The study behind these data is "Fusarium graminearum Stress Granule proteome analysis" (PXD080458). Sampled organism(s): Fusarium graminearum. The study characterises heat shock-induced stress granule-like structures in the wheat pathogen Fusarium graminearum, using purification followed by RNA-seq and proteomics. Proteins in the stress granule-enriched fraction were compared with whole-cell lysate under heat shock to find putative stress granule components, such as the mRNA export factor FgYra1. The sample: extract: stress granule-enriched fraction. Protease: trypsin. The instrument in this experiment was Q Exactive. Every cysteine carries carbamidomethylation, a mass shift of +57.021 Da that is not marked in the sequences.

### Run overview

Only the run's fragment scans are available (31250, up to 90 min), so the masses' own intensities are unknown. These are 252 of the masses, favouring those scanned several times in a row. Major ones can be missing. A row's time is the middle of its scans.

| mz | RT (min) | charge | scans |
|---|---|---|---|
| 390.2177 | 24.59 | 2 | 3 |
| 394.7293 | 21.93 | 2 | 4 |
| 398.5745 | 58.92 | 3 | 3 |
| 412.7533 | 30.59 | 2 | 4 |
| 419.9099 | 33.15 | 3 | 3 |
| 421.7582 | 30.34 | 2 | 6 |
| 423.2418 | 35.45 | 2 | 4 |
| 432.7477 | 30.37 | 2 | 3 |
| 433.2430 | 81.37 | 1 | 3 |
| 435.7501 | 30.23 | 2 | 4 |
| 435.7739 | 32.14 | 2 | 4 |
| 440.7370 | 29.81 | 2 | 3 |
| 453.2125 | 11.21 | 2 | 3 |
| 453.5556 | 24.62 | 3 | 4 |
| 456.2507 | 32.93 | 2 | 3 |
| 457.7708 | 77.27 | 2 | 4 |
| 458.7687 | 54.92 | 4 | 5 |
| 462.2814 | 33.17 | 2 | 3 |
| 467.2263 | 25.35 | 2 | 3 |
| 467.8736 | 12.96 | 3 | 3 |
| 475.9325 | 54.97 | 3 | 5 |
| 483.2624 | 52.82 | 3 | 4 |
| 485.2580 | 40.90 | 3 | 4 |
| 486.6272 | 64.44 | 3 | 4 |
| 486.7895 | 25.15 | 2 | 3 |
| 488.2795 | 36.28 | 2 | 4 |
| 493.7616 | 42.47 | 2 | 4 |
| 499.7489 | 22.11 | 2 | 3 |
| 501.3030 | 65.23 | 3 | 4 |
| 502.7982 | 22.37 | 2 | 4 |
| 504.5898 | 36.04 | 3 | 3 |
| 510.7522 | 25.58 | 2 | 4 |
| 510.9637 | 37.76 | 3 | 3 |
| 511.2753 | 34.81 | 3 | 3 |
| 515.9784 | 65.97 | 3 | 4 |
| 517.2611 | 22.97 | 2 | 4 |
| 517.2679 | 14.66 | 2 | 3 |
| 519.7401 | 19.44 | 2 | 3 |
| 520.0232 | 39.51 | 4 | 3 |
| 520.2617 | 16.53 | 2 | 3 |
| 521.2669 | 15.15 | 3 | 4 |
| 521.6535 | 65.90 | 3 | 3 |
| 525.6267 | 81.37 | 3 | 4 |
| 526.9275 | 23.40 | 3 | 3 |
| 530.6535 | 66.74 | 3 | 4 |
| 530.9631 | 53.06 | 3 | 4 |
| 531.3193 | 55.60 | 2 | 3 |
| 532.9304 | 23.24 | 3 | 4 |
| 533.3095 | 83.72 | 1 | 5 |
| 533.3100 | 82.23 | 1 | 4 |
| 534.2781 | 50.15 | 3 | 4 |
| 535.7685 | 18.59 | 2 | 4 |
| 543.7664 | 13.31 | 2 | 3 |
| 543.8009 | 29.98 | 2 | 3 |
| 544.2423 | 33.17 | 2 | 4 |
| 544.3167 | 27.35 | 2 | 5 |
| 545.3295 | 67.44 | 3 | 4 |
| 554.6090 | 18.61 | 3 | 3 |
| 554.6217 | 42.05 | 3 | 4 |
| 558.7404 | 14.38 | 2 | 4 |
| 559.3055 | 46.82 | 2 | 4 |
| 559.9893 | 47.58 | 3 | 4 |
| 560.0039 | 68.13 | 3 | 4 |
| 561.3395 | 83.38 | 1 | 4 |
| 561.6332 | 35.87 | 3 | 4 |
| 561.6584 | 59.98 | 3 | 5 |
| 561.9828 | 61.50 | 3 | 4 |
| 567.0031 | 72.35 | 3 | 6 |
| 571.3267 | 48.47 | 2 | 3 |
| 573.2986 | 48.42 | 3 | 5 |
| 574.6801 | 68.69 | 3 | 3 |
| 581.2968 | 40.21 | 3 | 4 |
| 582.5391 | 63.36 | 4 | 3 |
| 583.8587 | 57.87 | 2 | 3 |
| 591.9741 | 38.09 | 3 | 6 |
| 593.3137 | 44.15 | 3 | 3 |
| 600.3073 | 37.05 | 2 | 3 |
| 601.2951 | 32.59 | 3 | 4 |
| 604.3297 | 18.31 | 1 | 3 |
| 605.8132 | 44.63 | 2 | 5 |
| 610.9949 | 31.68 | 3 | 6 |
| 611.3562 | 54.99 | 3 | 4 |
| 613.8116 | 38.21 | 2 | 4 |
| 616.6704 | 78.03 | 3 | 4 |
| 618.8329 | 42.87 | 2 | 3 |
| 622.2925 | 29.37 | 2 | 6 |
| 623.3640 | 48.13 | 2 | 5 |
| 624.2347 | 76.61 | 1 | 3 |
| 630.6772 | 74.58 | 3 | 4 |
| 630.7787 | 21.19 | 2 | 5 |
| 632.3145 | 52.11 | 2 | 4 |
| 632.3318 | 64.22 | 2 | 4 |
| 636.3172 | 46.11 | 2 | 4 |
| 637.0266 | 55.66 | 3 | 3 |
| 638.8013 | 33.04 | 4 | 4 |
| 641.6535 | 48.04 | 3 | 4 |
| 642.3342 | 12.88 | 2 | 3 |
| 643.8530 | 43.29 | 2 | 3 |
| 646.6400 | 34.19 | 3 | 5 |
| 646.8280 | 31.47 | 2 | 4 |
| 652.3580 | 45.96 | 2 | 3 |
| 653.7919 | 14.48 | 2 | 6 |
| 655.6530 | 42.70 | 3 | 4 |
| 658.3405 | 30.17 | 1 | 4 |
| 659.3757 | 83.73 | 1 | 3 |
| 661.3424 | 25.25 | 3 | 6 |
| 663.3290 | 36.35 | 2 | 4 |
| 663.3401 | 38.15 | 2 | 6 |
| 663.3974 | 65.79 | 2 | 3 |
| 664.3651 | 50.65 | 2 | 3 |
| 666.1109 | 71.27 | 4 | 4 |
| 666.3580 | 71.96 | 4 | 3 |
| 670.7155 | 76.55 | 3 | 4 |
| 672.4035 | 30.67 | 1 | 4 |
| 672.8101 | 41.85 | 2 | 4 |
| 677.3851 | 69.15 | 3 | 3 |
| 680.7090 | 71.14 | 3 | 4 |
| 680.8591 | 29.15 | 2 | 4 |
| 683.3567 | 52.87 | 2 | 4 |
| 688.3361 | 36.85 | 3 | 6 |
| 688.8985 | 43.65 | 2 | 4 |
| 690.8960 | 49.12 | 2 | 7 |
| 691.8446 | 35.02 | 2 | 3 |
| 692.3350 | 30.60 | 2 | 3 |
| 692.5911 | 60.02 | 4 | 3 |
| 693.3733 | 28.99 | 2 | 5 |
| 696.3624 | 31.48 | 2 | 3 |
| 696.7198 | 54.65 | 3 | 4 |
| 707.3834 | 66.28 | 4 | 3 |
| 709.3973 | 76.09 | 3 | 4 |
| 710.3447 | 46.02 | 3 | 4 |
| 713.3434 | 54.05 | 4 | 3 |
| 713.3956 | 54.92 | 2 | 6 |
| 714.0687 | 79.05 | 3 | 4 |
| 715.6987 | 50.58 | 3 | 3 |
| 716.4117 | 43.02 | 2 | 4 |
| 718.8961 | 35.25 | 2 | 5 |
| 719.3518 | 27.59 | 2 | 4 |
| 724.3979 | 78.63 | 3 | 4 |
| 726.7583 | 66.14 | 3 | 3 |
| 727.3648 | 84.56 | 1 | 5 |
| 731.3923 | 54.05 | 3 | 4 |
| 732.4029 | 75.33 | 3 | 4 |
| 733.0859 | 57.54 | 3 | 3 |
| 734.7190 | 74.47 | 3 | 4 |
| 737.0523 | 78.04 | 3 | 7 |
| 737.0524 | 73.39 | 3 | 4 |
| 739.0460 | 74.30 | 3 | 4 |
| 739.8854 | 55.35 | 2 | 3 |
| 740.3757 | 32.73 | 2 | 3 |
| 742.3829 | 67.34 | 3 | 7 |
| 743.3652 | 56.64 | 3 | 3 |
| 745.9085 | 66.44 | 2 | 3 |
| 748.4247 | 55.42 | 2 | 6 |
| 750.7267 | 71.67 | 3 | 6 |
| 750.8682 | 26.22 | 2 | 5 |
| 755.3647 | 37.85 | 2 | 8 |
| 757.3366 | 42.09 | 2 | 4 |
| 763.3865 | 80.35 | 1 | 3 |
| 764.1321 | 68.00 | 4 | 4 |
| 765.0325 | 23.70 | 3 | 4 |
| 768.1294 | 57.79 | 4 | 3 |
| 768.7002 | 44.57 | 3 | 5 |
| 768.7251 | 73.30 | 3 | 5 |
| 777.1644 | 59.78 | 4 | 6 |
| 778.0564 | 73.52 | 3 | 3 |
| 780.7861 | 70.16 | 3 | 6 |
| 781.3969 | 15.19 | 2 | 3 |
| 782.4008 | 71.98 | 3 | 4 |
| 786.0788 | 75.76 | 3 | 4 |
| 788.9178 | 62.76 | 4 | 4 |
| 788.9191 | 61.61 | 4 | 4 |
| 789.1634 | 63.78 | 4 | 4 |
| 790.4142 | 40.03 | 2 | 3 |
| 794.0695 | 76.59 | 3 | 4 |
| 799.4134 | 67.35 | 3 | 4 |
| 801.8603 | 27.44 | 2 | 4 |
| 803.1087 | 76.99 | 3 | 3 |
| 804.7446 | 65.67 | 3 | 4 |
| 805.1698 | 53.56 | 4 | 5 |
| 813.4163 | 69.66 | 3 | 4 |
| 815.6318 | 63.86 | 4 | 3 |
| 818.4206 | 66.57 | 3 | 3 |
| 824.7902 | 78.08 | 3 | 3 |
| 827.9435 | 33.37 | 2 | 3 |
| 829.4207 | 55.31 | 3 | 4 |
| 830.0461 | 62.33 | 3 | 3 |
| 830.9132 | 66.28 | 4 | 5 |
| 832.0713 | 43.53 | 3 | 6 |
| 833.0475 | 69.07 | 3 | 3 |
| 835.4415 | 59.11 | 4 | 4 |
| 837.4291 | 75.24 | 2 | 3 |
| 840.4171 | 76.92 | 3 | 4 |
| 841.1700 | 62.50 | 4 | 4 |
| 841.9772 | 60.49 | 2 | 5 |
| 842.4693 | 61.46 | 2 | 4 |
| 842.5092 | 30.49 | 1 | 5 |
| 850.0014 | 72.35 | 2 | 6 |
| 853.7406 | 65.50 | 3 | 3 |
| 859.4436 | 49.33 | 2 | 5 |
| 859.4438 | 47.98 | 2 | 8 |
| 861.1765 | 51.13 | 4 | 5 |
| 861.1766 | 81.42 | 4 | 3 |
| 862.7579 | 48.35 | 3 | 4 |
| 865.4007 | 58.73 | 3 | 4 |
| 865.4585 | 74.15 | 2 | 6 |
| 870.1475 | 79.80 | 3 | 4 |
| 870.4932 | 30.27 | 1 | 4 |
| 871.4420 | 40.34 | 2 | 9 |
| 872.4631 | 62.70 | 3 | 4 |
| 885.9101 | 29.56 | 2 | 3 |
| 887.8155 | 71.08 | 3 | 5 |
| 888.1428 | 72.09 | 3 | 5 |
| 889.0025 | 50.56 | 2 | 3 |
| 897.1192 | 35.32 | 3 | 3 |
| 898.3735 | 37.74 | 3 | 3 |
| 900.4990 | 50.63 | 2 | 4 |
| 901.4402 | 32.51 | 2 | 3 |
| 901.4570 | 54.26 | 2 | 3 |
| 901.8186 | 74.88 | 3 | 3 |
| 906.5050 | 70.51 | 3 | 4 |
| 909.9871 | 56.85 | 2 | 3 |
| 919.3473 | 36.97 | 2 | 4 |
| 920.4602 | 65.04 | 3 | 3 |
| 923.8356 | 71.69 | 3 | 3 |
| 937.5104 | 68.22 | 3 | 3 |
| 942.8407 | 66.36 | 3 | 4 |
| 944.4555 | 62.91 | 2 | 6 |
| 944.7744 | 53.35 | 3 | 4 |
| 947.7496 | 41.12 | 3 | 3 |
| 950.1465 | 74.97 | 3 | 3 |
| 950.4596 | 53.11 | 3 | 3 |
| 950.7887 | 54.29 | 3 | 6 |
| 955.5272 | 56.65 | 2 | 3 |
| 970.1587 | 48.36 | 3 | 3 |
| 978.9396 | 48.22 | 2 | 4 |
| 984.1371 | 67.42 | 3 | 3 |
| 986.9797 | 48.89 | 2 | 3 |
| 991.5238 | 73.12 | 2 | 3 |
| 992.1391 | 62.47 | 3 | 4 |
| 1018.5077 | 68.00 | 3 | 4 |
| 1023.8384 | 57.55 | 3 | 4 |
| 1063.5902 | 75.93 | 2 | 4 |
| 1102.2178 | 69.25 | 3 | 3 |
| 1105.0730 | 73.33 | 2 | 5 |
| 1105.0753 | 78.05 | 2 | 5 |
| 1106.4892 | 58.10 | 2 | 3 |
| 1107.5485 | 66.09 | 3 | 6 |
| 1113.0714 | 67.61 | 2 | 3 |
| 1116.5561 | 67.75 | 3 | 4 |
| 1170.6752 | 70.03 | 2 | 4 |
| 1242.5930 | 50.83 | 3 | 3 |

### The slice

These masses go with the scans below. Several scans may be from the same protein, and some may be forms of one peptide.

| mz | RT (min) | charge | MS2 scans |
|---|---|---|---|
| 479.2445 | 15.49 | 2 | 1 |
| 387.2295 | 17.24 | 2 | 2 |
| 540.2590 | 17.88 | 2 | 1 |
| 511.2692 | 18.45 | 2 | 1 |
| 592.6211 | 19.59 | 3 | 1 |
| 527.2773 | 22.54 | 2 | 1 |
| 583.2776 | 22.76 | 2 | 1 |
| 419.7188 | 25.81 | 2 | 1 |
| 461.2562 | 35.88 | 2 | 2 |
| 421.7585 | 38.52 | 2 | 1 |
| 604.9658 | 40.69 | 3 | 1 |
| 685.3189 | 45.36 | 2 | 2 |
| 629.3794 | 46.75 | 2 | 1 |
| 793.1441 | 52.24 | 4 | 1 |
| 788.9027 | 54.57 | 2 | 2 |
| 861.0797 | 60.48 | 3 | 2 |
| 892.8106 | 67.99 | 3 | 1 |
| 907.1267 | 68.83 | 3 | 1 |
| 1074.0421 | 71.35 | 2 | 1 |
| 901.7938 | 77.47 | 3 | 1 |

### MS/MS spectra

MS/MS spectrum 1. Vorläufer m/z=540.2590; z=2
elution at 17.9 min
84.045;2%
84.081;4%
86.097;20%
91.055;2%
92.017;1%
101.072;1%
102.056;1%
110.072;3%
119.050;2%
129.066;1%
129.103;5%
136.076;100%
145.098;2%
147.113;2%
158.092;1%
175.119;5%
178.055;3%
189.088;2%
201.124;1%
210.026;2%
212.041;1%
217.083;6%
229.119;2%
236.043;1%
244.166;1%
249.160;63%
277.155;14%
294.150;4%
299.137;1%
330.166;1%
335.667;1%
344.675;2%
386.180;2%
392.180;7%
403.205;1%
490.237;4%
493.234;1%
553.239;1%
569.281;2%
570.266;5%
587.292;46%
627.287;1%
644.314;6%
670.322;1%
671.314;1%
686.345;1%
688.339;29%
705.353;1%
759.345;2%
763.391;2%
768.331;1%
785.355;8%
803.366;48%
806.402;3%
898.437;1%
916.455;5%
First choice: YLDTPSNNR, probability 99%
Protein: Chromosome 4, complete genome (FG06786.1, I1RRQ1, Gibberella zeae)
Peak labels: 136.076 imm Y, 249.160 a2, 803.366 y7, 587.292 y5, 688.339 y6, 86.097 imm L/I, 277.155 b2, 785.355 y7-H2O, 392.180 b3, 217.083 internal-DT, 570.266 y5-NH3, 916.455 y8, 175.119 y1, 294.150 y5 2+, 490.237 y4, 386.180 y3-NH3, 189.088 internal-DT-CO, 344.675 y6 2+, 229.119 internal-LD, 569.281 y5-H2O, 299.137 internal-PSN, 403.205 y3, 201.124 internal-LD-CO, 671.314 y6-NH3, 335.667 y6-H2O 2+, 898.437 y8-H2O, 670.322 y6-H2O, 330.166 internal-LDT, 158.092 y1-NH3, 493.234 b4

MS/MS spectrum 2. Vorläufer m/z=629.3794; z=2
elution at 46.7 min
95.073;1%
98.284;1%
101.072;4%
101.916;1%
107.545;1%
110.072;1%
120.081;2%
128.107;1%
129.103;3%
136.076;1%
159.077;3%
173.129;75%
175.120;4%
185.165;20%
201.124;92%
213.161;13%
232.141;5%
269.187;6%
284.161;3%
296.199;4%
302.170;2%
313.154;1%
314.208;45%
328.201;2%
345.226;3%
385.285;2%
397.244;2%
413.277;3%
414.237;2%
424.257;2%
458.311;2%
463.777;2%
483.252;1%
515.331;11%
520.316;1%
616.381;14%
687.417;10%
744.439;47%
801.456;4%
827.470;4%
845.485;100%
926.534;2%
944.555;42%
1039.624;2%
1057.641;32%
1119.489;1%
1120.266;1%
First choice: TVLVTGATGLLGR, probability 99%
Protein: Chromosome 4, complete genome (FG06786.1, I1RRQ1, Gibberella zeae)
Peak labels: 845.485 y9, 201.124 b2, 173.129 a2, 744.439 y8, 314.208 b3, 944.555 y10, 1057.641 y11, 185.165 internal-VL-CO, 616.381 y6, 213.161 internal-VL, 515.331 y5, 687.417 y7, 232.141 y2, 296.199 b3-H2O, 827.470 y9-H2O, 175.120 y1, 413.277 b4, 345.226 y3, 159.077 internal-TG, 458.311 y4, 328.201 y3-NH3, 385.285 a4, 1039.624 y11-H2O, 463.777 y10-H2O 2+, 520.316 y11-H2O 2+

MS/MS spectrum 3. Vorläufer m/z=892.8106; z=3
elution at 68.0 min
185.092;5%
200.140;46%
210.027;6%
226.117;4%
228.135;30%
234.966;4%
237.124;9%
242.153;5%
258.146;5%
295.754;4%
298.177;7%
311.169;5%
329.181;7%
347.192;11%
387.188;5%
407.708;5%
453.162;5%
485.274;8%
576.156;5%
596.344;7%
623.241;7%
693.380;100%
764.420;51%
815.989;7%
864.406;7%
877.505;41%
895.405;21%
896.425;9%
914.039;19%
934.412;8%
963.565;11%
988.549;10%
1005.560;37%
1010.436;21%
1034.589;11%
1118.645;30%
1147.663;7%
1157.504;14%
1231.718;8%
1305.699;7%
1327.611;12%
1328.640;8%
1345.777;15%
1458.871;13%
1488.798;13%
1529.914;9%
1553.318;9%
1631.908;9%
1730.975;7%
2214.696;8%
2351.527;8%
First choice: unidentified

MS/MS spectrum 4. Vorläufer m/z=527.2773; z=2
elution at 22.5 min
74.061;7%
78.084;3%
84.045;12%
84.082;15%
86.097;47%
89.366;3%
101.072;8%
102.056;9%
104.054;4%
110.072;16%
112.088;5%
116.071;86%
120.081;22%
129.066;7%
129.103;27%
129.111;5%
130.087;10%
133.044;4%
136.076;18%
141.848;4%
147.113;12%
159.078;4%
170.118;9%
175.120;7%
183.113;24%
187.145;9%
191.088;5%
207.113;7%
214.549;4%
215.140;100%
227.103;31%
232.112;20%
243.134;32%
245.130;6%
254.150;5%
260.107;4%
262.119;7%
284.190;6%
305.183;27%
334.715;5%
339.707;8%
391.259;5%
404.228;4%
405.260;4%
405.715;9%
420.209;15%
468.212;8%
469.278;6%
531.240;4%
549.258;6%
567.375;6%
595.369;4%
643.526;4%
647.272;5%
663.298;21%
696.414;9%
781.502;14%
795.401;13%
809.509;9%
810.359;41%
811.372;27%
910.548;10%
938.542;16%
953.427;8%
First choice: no reliable match

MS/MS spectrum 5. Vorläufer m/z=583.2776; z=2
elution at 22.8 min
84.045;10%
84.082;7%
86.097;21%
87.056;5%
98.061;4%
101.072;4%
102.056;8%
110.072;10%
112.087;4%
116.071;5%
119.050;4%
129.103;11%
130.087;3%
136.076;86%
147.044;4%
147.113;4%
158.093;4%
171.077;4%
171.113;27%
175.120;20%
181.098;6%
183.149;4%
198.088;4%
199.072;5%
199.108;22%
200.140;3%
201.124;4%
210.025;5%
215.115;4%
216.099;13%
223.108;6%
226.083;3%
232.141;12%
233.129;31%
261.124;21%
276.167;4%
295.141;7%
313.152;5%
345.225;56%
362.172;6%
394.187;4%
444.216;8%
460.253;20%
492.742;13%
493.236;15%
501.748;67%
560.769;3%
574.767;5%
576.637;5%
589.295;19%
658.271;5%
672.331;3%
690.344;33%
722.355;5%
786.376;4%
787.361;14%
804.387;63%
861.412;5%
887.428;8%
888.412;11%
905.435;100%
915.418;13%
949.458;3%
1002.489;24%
First choice: YPTNTEDIGR, probability 99%
Protein: Chromosome 4, complete genome (FG06786.1, I1RRQ1, Gibberella zeae)
Peak labels: 905.435 y8, 136.076 imm Y, 501.748 y9 2+, 804.387 y7, 345.225 y3, 690.344 y6, 233.129 a2, 171.113 internal-IG, 1002.489 y9, 199.108 internal-PT, 86.097 imm L/I, 261.124 b2, 175.120 y1, 460.253 y4, 589.295 y5, 493.236 y9-NH3 2+, 787.361 y7-NH3, 492.742 y9-H2O 2+, 216.099 internal-TN, 232.141 y2, 888.412 y8-NH3, 84.045 imm E-H2O, 102.056 imm E, 444.216 y8-H2O 2+, 887.428 y8-H2O, 295.141 internal-PTN-H2O, 181.098 internal-PT-H2O, 362.172 b3, 313.152 internal-PTN, 87.056 imm N, 658.271 internal-PTNTED, 574.767 prec-NH3 2+, 158.093 y1-NH3, 215.115 y2-NH3, 786.376 y7-H2O, 394.187 y7-NH3 2+, 112.087 imm R-NH3, 198.088 internal-TN-H2O, 672.331 y6-H2O

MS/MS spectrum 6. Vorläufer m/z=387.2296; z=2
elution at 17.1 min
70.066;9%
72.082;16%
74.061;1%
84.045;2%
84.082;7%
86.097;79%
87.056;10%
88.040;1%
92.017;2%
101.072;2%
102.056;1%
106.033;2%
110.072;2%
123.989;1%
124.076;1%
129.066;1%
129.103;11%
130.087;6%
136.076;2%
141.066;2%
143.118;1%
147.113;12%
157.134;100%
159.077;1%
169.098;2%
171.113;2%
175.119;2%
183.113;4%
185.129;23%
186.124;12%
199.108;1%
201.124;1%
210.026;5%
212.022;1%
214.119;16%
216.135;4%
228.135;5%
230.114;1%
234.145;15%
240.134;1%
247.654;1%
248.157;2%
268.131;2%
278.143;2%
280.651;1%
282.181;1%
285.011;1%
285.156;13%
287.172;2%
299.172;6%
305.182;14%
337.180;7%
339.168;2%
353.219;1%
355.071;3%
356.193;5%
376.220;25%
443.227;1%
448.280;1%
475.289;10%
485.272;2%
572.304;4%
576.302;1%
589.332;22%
First choice: ALNVAASK, probability 99%
Protein: Chromosome 4, complete genome (FG06786.1, I1RRQ1, Gibberella zeae)
Peak labels: 157.134 a2, 86.097 imm L/I, 376.220 y4, 185.129 b2, 589.332 y6, 72.082 imm V, 214.119 internal-NV, 234.145 y2, 305.182 y3, 285.156 internal-NVA, 186.124 internal-NV-CO, 147.113 y1, 129.103 y1-H2O, 475.289 y5, 87.056 imm N, 84.082 imm K-NH3, 299.172 b3, 130.087 y1-NH3, 356.193 internal-NVAA, 228.135 internal-LN, 216.135 y2-H2O, 572.304 y6-NH3, 171.113 internal-VA, 287.172 y3-H2O, 141.066 internal-AS-H2O, 143.118 internal-VA-CO, 159.077 internal-AS, 230.114 internal-AAS

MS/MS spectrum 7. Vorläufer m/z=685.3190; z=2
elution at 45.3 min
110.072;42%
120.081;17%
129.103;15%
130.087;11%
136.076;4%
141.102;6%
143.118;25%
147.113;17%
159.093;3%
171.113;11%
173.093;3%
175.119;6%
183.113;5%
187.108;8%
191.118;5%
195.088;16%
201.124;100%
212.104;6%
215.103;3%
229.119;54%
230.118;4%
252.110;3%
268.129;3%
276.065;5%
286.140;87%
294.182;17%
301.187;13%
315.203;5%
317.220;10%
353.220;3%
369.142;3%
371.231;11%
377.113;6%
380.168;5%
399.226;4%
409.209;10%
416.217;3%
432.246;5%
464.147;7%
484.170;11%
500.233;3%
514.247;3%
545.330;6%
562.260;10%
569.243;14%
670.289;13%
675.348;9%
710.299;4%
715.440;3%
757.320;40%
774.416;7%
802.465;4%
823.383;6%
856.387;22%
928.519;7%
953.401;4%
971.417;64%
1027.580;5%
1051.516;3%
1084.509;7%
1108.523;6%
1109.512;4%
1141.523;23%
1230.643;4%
First choice: DLGIDVSTCDFK, probability 99%
Protein: Chromosome 4, complete genome (FG06786.1, I1RRQ1, Gibberella zeae)
Peak labels: 201.124 a2, 286.140 b3, 971.417 y8, 229.119 b2, 757.320 y6, 143.118 internal-LG-CO, 1141.523 y10, 856.387 y7, 120.081 imm F, 294.182 y2, 147.113 y1, 129.103 y1-H2O, 569.243 y4, 670.289 y5, 130.087 y1-NH3, 171.113 internal-LG, 371.231 a4, 562.260 y10-H2O 2+, 409.209 y3, 187.108 internal-VS, 464.147 internal-STCD, 1084.509 y9, 377.113 internal-TCD, 276.065 internal-CD, 399.226 b4, 953.401 y8-H2O, 215.103 internal-DV, 268.129 b3-H2O, 514.247 b5

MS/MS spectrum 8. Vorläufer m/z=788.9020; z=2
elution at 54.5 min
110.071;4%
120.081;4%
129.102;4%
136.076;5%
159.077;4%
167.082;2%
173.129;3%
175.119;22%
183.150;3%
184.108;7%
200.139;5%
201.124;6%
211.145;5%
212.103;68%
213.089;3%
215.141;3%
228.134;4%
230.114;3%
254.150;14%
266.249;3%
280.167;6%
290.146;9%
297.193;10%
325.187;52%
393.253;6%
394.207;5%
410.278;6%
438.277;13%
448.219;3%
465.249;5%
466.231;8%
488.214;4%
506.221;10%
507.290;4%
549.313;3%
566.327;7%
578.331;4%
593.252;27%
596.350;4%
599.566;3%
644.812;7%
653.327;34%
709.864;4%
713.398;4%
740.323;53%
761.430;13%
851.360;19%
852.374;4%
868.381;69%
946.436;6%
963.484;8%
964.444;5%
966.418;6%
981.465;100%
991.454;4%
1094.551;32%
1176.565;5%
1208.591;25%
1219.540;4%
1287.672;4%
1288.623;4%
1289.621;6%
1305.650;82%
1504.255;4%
First choice: ASLPNILQFSSEDR, probability 99%
Protein: Chromosome 4, complete genome (FG06786.1, I1RRQ1, Gibberella zeae)
Peak labels: 981.465 y8, 1305.650 y11, 868.381 y7, 212.103 internal-PN, 740.323 y6, 325.187 internal-LPN, 653.327 y11 2+, 1094.551 y9, 593.252 y5, 1208.591 y10, 175.119 y1, 851.360 y7-NH3, 254.150 b3-H2O, 506.221 y4, 290.146 y2, 466.231 b5-NH3, 644.812 y11-NH3 2+, 566.327 internal-PNILQ, 184.108 internal-PN-CO, 201.124 internal-SL, 1289.621 y11-NH3 13C, 964.444 y8-NH3, 200.139 internal-NI-CO, 465.249 b5-H2O, 211.145 internal-LP, 709.864 y12 2+, 578.331 b6-H2O, 228.134 internal-NI, 1288.623 y11-NH3, 713.398 internal-PNILQF, 120.081 imm F, 159.077 b2, 1287.672 b12, 488.214 y4-H2O, 173.129 internal-SL-CO, 183.150 internal-LP-CO

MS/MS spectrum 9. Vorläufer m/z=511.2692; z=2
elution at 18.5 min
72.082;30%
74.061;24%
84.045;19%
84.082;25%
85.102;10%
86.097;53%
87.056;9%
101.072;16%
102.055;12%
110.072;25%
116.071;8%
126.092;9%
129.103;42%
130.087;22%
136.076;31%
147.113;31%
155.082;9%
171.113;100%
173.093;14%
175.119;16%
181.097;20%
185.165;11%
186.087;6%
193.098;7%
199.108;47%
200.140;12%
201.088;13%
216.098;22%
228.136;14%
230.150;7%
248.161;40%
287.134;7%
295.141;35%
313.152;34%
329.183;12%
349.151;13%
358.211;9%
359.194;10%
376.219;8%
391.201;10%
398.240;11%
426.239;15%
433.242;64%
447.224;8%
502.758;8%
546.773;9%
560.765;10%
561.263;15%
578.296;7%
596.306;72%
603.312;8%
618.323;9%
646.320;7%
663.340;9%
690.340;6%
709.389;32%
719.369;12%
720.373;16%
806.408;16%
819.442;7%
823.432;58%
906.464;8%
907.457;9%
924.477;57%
First choice: PTNLYGQTK, probability 99%
Protein: Chromosome 4, complete genome (FG06786.1, I1RRQ1, Gibberella zeae)
Peak labels: 171.113 a2, 596.306 y5, 433.242 y4, 823.432 y7, 924.477 y8, 86.097 imm L/I, 199.108 b2, 129.103 y1-H2O, 248.161 y2, 295.141 b3-H2O, 313.152 b3, 709.389 y6, 136.076 imm Y, 147.113 y1, 84.082 imm K-NH3, 74.061 imm T, 130.087 y1-NH3, 216.098 internal-TN, 181.097 b2-H2O, 84.045 imm Q-NH3, 101.072 imm Q, 806.408 y7-NH3, 426.239 b4, 228.136 internal-NL, 349.151 internal-YGQ, 200.140 internal-NL-CO, 329.183 internal-TNL, 398.240 a4, 359.194 y3-NH3, 391.201 internal-NLY, 907.457 y8-NH3, 87.056 imm N, 618.323 a6, 358.211 y3-H2O, 376.219 y3, 502.758 prec-NH3 2+, 906.464 y8-H2O, 578.296 y5-H2O, 287.134 internal-GQT, 646.320 b6, 230.150 y2-H2O, 186.087 internal-GQ

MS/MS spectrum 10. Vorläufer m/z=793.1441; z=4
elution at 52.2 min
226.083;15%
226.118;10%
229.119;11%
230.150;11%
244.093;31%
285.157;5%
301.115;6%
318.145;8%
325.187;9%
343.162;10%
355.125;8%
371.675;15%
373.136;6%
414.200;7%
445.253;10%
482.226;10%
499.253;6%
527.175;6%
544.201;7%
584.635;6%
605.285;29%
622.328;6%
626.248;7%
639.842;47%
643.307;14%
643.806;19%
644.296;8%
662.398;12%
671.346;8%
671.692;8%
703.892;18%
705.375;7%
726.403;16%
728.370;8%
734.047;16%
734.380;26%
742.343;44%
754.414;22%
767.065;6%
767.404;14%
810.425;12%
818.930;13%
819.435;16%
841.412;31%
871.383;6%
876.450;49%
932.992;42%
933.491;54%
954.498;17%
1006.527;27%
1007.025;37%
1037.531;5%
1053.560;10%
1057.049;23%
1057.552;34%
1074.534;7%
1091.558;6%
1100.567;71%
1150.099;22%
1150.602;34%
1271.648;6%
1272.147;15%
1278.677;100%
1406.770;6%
First choice: VDLGNENEVSTFLDETKPQVIVHCAAQR, probability 99%
Protein: Chromosome 4, complete genome (FG06786.1, I1RRQ1, Gibberella zeae)
Peak labels: 1278.677 y11, 1100.567 y19 2+, 933.491 y16 2+ 13C, 876.450 y15 2+, 639.842 y11 2+, 742.343 b7, 932.992 y16 2+, 1007.025 y17 2+ 13C, 1057.552 y18 2+ 13C, 1150.602 y20 2+ 13C, 244.093 internal-NE, 841.412 y7, 605.285 y5, 1006.527 y17 2+, 734.380 y19 3+ 13C, 1057.049 y18 2+, 754.414 y13 2+, 1150.099 y20 2+, 703.892 y12 2+, 954.498 y8, 819.435 y14 2+ 13C, 734.047 y19 3+, 371.675 y6 2+, 226.083 internal-NE-H2O, 1272.147 y22 2+ 13C, 767.404 y20 3+ 13C, 818.930 y14 2+, 810.425 y14-NH3 2+, 229.119 internal-DL, 230.150 internal-TK, 226.118 internal-PQ, 343.162 internal-NEV, 1053.560 y9, 445.253 y4, 482.226 b5-NH3, 325.187 internal-PQV, 355.125 internal-ENE-H2O, 414.200 internal-LGNE, 1271.648 y22 2+, 622.328 y16 3+, 301.115 internal-GNE, 584.635 y15 3+, 1406.770 y12, 871.383 b8, 767.065 y20 3+, 373.136 internal-ENE, 1091.558 y19-H2O 2+, 499.253 b5, 285.157 internal-LGN

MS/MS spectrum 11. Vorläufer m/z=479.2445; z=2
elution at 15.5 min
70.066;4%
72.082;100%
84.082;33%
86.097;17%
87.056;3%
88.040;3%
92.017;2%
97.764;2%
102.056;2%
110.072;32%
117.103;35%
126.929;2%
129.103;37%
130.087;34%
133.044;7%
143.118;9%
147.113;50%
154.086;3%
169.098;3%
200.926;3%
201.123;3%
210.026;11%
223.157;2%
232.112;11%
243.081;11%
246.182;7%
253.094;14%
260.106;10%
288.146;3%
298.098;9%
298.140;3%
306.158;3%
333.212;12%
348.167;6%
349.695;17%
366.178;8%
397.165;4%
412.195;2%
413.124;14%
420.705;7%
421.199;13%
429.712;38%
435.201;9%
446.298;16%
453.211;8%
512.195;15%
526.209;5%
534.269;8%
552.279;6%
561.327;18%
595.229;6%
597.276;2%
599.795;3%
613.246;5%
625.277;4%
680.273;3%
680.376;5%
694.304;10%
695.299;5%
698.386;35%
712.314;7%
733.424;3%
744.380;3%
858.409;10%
First choice: VCHDISVK, probability 99%
Protein: Chromosome 4, complete genome (FG06786.1, I1RRQ1, Gibberella zeae)
Peak labels: 72.082 imm V, 147.113 y1, 429.712 y7 2+, 129.103 y1-H2O, 698.386 y6, 130.087 y1-NH3, 84.082 imm K-NH3, 110.072 imm H, 561.327 y5, 349.695 y6 2+, 86.097 imm L/I, 446.298 y4, 512.195 b4, 413.124 internal-CHD, 253.094 internal-HD, 421.199 y7-NH3 2+, 333.212 y3, 232.112 a2, 858.409 y7, 260.106 b2, 694.304 b6-H2O, 298.098 internal-CH, 366.178 internal-HDI, 453.211 internal-HDIS, 246.182 y2, 133.044 imm C(cam), 712.314 b6, 420.705 y7-H2O 2+, 680.376 y6-H2O, 526.209 internal-CHDI, 397.165 b3, 625.277 b5, 201.123 internal-IS, 88.040 imm D

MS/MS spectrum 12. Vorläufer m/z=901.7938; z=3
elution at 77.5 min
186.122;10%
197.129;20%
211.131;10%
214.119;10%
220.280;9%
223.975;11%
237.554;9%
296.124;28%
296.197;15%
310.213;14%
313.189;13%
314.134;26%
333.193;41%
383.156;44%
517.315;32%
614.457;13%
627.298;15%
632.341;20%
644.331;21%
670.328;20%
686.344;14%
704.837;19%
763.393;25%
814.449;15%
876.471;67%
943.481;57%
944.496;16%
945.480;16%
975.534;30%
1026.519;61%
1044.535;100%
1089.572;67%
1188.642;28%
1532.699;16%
First choice: VPVLYGNAETPSESAVNVLMDALWK, probability 99%
Protein: Chromosome 4, complete genome (FG06786.1, I1RRQ1, Gibberella zeae)
Peak labels: 1044.535 b10, 876.471 y7, 1089.572 y9, 1026.519 b10-H2O, 943.481 b9, 333.193 y2, 517.315 y4, 975.534 y8, 1188.642 y10, 296.124 internal-PSE-H2O, 314.134 internal-PSE, 763.393 y6, 197.129 b2, 632.341 y5, 945.480 y17 2+, 296.197 b3, 814.449 b8, 310.213 internal-PVL, 313.189 internal-VNV, 214.119 internal-VN, 186.122 internal-VN-CO

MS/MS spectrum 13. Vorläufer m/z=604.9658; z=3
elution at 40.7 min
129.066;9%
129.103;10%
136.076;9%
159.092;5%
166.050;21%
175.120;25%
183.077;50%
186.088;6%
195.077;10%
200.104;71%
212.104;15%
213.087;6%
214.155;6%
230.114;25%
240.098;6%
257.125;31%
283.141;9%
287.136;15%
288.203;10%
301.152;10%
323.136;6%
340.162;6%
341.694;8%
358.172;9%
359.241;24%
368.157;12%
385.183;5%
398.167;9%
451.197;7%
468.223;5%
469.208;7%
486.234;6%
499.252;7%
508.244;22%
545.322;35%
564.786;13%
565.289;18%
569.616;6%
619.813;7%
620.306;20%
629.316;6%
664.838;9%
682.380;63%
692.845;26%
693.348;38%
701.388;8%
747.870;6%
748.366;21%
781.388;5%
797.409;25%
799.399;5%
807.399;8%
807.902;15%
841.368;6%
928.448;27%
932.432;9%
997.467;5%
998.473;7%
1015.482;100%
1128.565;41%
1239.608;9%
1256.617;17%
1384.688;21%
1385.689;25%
First choice: AQTQGAQISMDHWAIR, probability 99%
Protein: Chromosome 4, complete genome (FG06786.1, I1RRQ1, Gibberella zeae)
Peak labels: 1015.482 y8, 200.104 b2, 682.380 y5, 183.077 b2-NH3, 1128.565 y9, 693.348 y12 2+ 13C, 545.322 y4, 257.125 internal-QGA, 928.448 y7, 692.845 y12 2+, 230.114 internal-QT, 175.120 y1, 797.409 y6, 1385.689 y12 13C, 359.241 y3, 508.244 y8 2+, 1384.688 y12, 748.366 y13-NH3 2+, 620.306 y10-NH3 2+, 565.289 y9 2+ 13C, 1256.617 y10, 287.136 internal-TQG, 212.104 internal-QT-H2O, 807.902 y14 2+ 13C, 564.786 y9 2+, 288.203 y2, 301.152 b3, 283.141 b3-H2O, 129.066 internal-GA, 1239.608 y10-NH3, 358.172 internal-QTQ, 807.399 y14 2+, 341.694 y5 2+, 998.473 b10-H2O, 469.208 b5-NH3, 619.813 y10-H2O 2+, 340.162 internal-QTQ-H2O, 186.088 internal-QG, 486.234 b5, 747.870 y13-H2O 2+, 997.467 y8-H2O, 781.388 b8-NH3, 468.223 b5-H2O, 385.183 internal-QGAQ, 159.092 imm W

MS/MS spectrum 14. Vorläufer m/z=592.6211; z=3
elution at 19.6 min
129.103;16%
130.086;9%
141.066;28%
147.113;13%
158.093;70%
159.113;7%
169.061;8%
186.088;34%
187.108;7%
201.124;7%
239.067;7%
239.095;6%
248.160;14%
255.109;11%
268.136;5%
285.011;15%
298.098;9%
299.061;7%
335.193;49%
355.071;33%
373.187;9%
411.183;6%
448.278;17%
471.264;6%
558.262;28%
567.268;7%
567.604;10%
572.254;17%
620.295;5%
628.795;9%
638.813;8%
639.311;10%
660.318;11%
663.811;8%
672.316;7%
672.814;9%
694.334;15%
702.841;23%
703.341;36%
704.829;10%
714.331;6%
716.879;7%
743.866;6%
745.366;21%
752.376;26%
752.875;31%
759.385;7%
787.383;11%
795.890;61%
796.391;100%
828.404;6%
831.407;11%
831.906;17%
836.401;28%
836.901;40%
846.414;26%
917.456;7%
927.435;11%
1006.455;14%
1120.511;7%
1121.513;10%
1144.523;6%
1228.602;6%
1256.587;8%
First choice: NASVQRPYDCHLSTK, probability 99%
Protein: Chromosome 4, complete genome (FG06786.1, I1RRQ1, Gibberella zeae)
Peak labels: 796.391 y13 2+ 13C, 158.093 a2, 795.890 y13 2+, 335.193 y3, 703.341 y11 2+ 13C, 186.088 b2, 752.875 y12 2+ 13C, 752.376 y12 2+, 702.841 y11 2+, 745.366 y6, 448.278 y4, 831.906 y14 2+ 13C, 129.103 y1-H2O, 248.160 y2, 147.113 y1, 787.383 y13-NH3 2+, 255.109 b3-H2O, 831.407 y14 2+, 1121.513 y9 13C, 639.311 y10 2+ 13C, 373.187 y6 2+, 130.086 y1-NH3, 298.098 internal-CH, 169.061 b2-NH3, 638.813 y10 2+, 201.124 internal-LS, 1120.511 y9, 187.108 internal-SV, 159.113 internal-SV-CO, 743.866 y12-NH3 2+, 411.183 internal-CHL

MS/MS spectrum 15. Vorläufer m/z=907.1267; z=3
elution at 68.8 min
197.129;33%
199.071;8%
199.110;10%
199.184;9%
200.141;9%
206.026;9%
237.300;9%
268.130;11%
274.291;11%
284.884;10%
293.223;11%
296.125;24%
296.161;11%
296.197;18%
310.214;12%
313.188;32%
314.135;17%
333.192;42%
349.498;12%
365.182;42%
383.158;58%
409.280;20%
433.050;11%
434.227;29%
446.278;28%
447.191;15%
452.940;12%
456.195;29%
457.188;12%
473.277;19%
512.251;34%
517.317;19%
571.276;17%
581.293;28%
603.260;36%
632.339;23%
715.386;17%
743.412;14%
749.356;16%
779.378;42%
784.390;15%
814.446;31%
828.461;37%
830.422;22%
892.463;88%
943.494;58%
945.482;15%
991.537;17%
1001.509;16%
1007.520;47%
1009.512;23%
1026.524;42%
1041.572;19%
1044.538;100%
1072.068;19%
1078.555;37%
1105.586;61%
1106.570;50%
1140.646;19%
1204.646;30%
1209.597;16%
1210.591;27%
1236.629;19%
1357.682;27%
Against scan 12, this peptide measures about 16.00 Da heavier. Recurring here: scan 12's b2, b3, b8, b9, b10, y2, y4 and y5. Moved by the same mass: that scan's y6 to 779.378, y7 to 892.463, y8 to 991.537, y9 to 1105.586, y10 to 1204.646.
First choice: VPVLYGNAETPSESAVNVLM[Oxidation]DALWK, probability 99%
Protein: Chromosome 4, complete genome (FG06786.1, I1RRQ1, Gibberella zeae)
Peak labels: 1044.538 b10, 892.463 y7, 1105.586 y9, 943.494 b9, 333.192 y2, 779.378 y6, 1026.524 b10-H2O, 828.461 y7-CH4SO, 197.129 b2, 313.188 internal-VNV, 814.446 b8, 1204.646 y10, 446.278 y3, 1357.682 b13, 1210.591 b12-H2O, 296.125 internal-PSE-H2O, 632.339 y5, 409.280 b4, 473.277 internal-PVLY, 1140.646 y10-CH4SO, 1041.572 y9-CH4SO, 517.317 y4, 296.197 b3, 991.537 y8, 314.135 internal-PSE, 571.276 internal-PSESAV, 447.191 internal-LM[Oxidation]DA, 743.412 b7, 310.214 internal-PVL, 199.110 internal-TP

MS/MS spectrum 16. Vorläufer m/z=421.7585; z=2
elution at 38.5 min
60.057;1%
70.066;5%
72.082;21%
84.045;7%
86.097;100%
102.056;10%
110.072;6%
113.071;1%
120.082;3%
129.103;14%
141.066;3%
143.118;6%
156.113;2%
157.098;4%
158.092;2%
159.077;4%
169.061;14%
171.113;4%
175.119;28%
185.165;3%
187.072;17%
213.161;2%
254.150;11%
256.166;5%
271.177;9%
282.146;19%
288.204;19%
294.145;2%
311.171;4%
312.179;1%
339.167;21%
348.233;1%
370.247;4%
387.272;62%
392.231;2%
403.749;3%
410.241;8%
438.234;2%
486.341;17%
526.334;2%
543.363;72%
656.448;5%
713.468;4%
First choice: EGLGVVLR, probability 99%
Protein: Chromosome 4, complete genome (FG06786.1, I1RRQ1, Gibberella zeae)
Peak labels: 86.097 imm L/I, 543.363 y5, 387.272 y3, 175.119 y1, 339.167 b4-H2O, 72.082 imm V, 282.146 b3-H2O, 288.204 y2, 187.072 b2, 486.341 y4, 129.103 internal-GV-CO, 169.061 b2-H2O, 102.056 a1, 271.177 y2-NH3, 84.045 imm E-H2O, 143.118 internal-GL-CO, 656.448 y6, 256.166 internal-GVV, 370.247 y3-NH3, 159.077 a2, 157.098 internal-GV, 713.468 y7, 171.113 internal-GL, 185.165 internal-VL-CO, 158.092 y1-NH3, 213.161 internal-VL, 438.234 b5-H2O, 526.334 y5-NH3

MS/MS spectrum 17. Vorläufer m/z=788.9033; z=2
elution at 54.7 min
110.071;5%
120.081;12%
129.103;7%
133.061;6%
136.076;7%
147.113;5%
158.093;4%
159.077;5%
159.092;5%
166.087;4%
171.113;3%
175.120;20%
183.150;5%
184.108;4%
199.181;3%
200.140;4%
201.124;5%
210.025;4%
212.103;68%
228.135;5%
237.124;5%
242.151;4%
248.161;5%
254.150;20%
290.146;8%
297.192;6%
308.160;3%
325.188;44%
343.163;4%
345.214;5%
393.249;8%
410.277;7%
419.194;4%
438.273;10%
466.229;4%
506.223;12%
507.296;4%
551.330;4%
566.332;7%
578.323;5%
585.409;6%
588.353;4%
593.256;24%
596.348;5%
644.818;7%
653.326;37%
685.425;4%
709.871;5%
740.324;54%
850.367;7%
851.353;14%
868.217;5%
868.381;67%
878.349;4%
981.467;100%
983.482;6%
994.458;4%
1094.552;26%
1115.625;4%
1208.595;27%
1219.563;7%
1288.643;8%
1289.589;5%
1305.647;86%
The same precursor as scan 8 and at about the same time. Shared peaks include that scan's y6, y7, y8, y9, y10, y11, y11 2+ and y12 2+.
First choice: ASLPNILQFSSEDR, probability 99%
Protein: Chromosome 4, complete genome (FG06786.1, I1RRQ1, Gibberella zeae)
Peak labels: 981.467 y8, 1305.647 y11, 212.103 internal-PN, 868.381 y7, 740.324 y6, 325.188 internal-LPN, 653.326 y11 2+, 1208.595 y10, 1094.552 y9, 593.256 y5, 254.150 b3-H2O, 175.120 y1, 851.353 y7-NH3, 120.081 imm F, 506.223 y4, 438.273 internal-LPNI, 290.146 y2, 644.818 y11-NH3 2+, 566.332 internal-PNILQ, 850.367 y7-H2O, 201.124 internal-SL, 228.135 internal-NI, 159.077 b2, 709.871 y12 2+, 596.348 b6, 200.140 internal-NI-CO, 419.194 y3, 158.093 y1-NH3, 242.151 internal-LQ, 184.108 internal-PN-CO, 466.229 b5-NH3

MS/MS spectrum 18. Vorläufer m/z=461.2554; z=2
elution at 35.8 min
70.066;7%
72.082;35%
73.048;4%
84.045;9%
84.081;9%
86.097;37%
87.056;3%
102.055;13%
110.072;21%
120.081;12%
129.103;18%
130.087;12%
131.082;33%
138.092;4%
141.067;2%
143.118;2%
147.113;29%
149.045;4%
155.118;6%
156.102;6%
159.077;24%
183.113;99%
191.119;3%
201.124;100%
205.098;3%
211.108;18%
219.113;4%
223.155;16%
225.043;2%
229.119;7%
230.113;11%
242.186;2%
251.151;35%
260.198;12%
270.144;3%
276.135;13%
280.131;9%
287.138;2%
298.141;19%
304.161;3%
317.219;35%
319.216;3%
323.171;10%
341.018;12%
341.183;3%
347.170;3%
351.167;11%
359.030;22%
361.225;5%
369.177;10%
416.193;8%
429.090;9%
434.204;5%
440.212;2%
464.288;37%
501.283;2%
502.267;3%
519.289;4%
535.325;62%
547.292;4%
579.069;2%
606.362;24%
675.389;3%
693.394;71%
First choice: EVSAAFGLK, probability 99%
Protein: Chromosome 4, complete genome (FG06786.1, I1RRQ1, Gibberella zeae)
Peak labels: 201.124 a2, 693.394 y7, 535.325 y5, 86.097 imm L/I, 464.288 y4, 72.082 imm V, 317.219 y3, 131.082 internal-SA-CO, 147.113 y1, 606.362 y6, 159.077 internal-SA, 298.141 b3-H2O, 211.108 b2-H2O, 129.103 y1-H2O, 102.055 a1, 276.135 internal-AFG, 130.087 y1-NH3, 120.081 imm F, 260.198 y2, 230.113 internal-SAA, 369.177 b4-H2O, 84.045 imm E-H2O, 84.081 imm K-NH3, 229.119 b2, 219.113 internal-AF, 347.170 internal-AAFG, 205.098 internal-FG, 191.119 internal-AF-CO, 675.389 y7-H2O, 141.067 internal-SA-H2O, 440.212 b5-H2O, 242.186 y2-H2O

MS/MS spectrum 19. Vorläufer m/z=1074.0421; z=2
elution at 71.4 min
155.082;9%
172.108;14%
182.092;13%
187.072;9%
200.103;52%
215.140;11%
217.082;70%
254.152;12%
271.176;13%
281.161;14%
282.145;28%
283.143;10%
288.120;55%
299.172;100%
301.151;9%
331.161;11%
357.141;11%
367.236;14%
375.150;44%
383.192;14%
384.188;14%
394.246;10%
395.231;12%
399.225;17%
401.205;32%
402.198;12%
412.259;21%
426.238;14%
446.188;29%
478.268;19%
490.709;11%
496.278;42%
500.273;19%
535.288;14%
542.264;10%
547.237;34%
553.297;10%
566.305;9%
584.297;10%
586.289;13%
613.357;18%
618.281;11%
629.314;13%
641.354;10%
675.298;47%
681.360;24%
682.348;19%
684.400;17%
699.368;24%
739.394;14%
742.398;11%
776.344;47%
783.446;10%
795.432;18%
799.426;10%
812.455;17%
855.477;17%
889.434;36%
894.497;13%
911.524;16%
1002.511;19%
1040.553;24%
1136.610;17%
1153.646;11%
First choice: unidentified

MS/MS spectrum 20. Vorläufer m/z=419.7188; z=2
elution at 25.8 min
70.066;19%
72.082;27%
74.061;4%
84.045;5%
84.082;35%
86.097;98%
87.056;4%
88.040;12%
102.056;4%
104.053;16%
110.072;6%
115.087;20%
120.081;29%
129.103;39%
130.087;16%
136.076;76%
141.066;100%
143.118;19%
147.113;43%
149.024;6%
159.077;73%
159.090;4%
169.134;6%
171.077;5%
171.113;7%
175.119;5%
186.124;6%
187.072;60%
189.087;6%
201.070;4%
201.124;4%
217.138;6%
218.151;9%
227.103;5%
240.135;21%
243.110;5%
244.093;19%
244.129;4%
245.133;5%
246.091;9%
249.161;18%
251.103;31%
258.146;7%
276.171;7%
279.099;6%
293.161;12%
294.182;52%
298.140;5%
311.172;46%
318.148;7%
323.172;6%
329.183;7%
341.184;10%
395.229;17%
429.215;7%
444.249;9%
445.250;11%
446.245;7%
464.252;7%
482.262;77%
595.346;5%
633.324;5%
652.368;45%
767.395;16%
First choice: ADGISTFK, probability 99%
Protein: Chromosome 4, complete genome (FG06786.1, I1RRQ1, Gibberella zeae)
Peak labels: 86.097 imm L/I, 482.262 y4, 159.077 a2, 187.072 b2, 294.182 y2, 652.368 y6, 147.113 y1, 129.103 y1-H2O, 84.082 imm K-NH3, 120.081 imm F, 240.135 internal-GIS-H2O, 244.093 b3, 143.118 internal-GI-CO, 395.229 y3, 130.087 y1-NH3, 767.395 y7, 88.040 imm D, 276.171 y2-H2O, 258.146 internal-GIS, 171.113 internal-GI, 464.252 y4-H2O, 189.087 internal-ST, 595.346 y5, 171.077 internal-ST-H2O, 74.061 imm T, 201.124 internal-IS

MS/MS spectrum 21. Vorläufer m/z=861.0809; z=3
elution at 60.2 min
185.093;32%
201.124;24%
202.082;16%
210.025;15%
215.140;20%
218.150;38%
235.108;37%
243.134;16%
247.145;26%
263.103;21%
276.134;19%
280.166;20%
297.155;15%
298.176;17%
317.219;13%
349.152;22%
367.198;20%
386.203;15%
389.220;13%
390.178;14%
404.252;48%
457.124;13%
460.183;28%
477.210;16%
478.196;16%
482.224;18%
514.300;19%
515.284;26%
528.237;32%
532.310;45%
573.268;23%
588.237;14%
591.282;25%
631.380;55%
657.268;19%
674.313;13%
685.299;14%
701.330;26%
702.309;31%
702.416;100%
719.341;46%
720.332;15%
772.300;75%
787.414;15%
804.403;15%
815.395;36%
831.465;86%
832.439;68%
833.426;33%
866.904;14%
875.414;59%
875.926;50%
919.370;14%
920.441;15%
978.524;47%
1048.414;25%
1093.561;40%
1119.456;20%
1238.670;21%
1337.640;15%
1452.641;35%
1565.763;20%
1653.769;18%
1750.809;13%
First choice: unassigned

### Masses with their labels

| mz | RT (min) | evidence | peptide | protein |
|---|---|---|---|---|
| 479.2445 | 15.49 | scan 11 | VCHDISVK | Chromosome 4, complete genome (I1RRQ1) |
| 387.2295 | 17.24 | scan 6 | ALNVAASK | Chromosome 4, complete genome (I1RRQ1) |
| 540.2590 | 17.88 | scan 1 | YLDTPSNNR | Chromosome 4, complete genome (I1RRQ1) |
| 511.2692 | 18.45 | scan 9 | PTNLYGQTK | Chromosome 4, complete genome (I1RRQ1) |
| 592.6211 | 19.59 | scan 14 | NASVQRPYDCHLSTK | Chromosome 4, complete genome (I1RRQ1) |
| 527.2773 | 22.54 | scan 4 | unknown | - |
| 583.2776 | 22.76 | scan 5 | YPTNTEDIGR | Chromosome 4, complete genome (I1RRQ1) |
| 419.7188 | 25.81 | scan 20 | ADGISTFK | Chromosome 4, complete genome (I1RRQ1) |
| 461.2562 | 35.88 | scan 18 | EVSAAFGLK | Chromosome 4, complete genome (I1RRQ1) |
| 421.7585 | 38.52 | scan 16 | EGLGVVLR | Chromosome 4, complete genome (I1RRQ1) |
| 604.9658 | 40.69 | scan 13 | AQTQGAQISMDHWAIR | Chromosome 4, complete genome (I1RRQ1) |
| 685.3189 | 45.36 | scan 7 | DLGIDVSTCDFK | Chromosome 4, complete genome (I1RRQ1) |
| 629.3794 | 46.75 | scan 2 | TVLVTGATGLLGR | Chromosome 4, complete genome (I1RRQ1) |
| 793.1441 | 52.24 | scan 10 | VDLGNENEVSTFLDETKPQVIVHCAAQR | Chromosome 4, complete genome (I1RRQ1) |
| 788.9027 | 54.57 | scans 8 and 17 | ASLPNILQFSSEDR | Chromosome 4, complete genome (I1RRQ1) |
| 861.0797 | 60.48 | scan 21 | unknown | - |
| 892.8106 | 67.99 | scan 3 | unknown | - |
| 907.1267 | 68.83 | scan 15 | VPVLYGNAETPSESAVNVLM[Oxidation]DALWK | Chromosome 4, complete genome (I1RRQ1) |
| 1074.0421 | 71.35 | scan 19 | unknown | - |
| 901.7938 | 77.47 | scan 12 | VPVLYGNAETPSESAVNVLMDALWK | Chromosome 4, complete genome (I1RRQ1) |

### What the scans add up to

- Scans 1, 2, 5, 6, 7, 8, 9, 10, 11, 12, 13, 14, 15, 16, 17, 18 and 20: 15 peptides of Chromosome 4, complete genome (FG06786.1, I1RRQ1, Gibberella zeae). These scans cover residues 5-26, 38-73, 87-94, 133-141, 158-247, 278-292 and 296-307 of its 319 residues.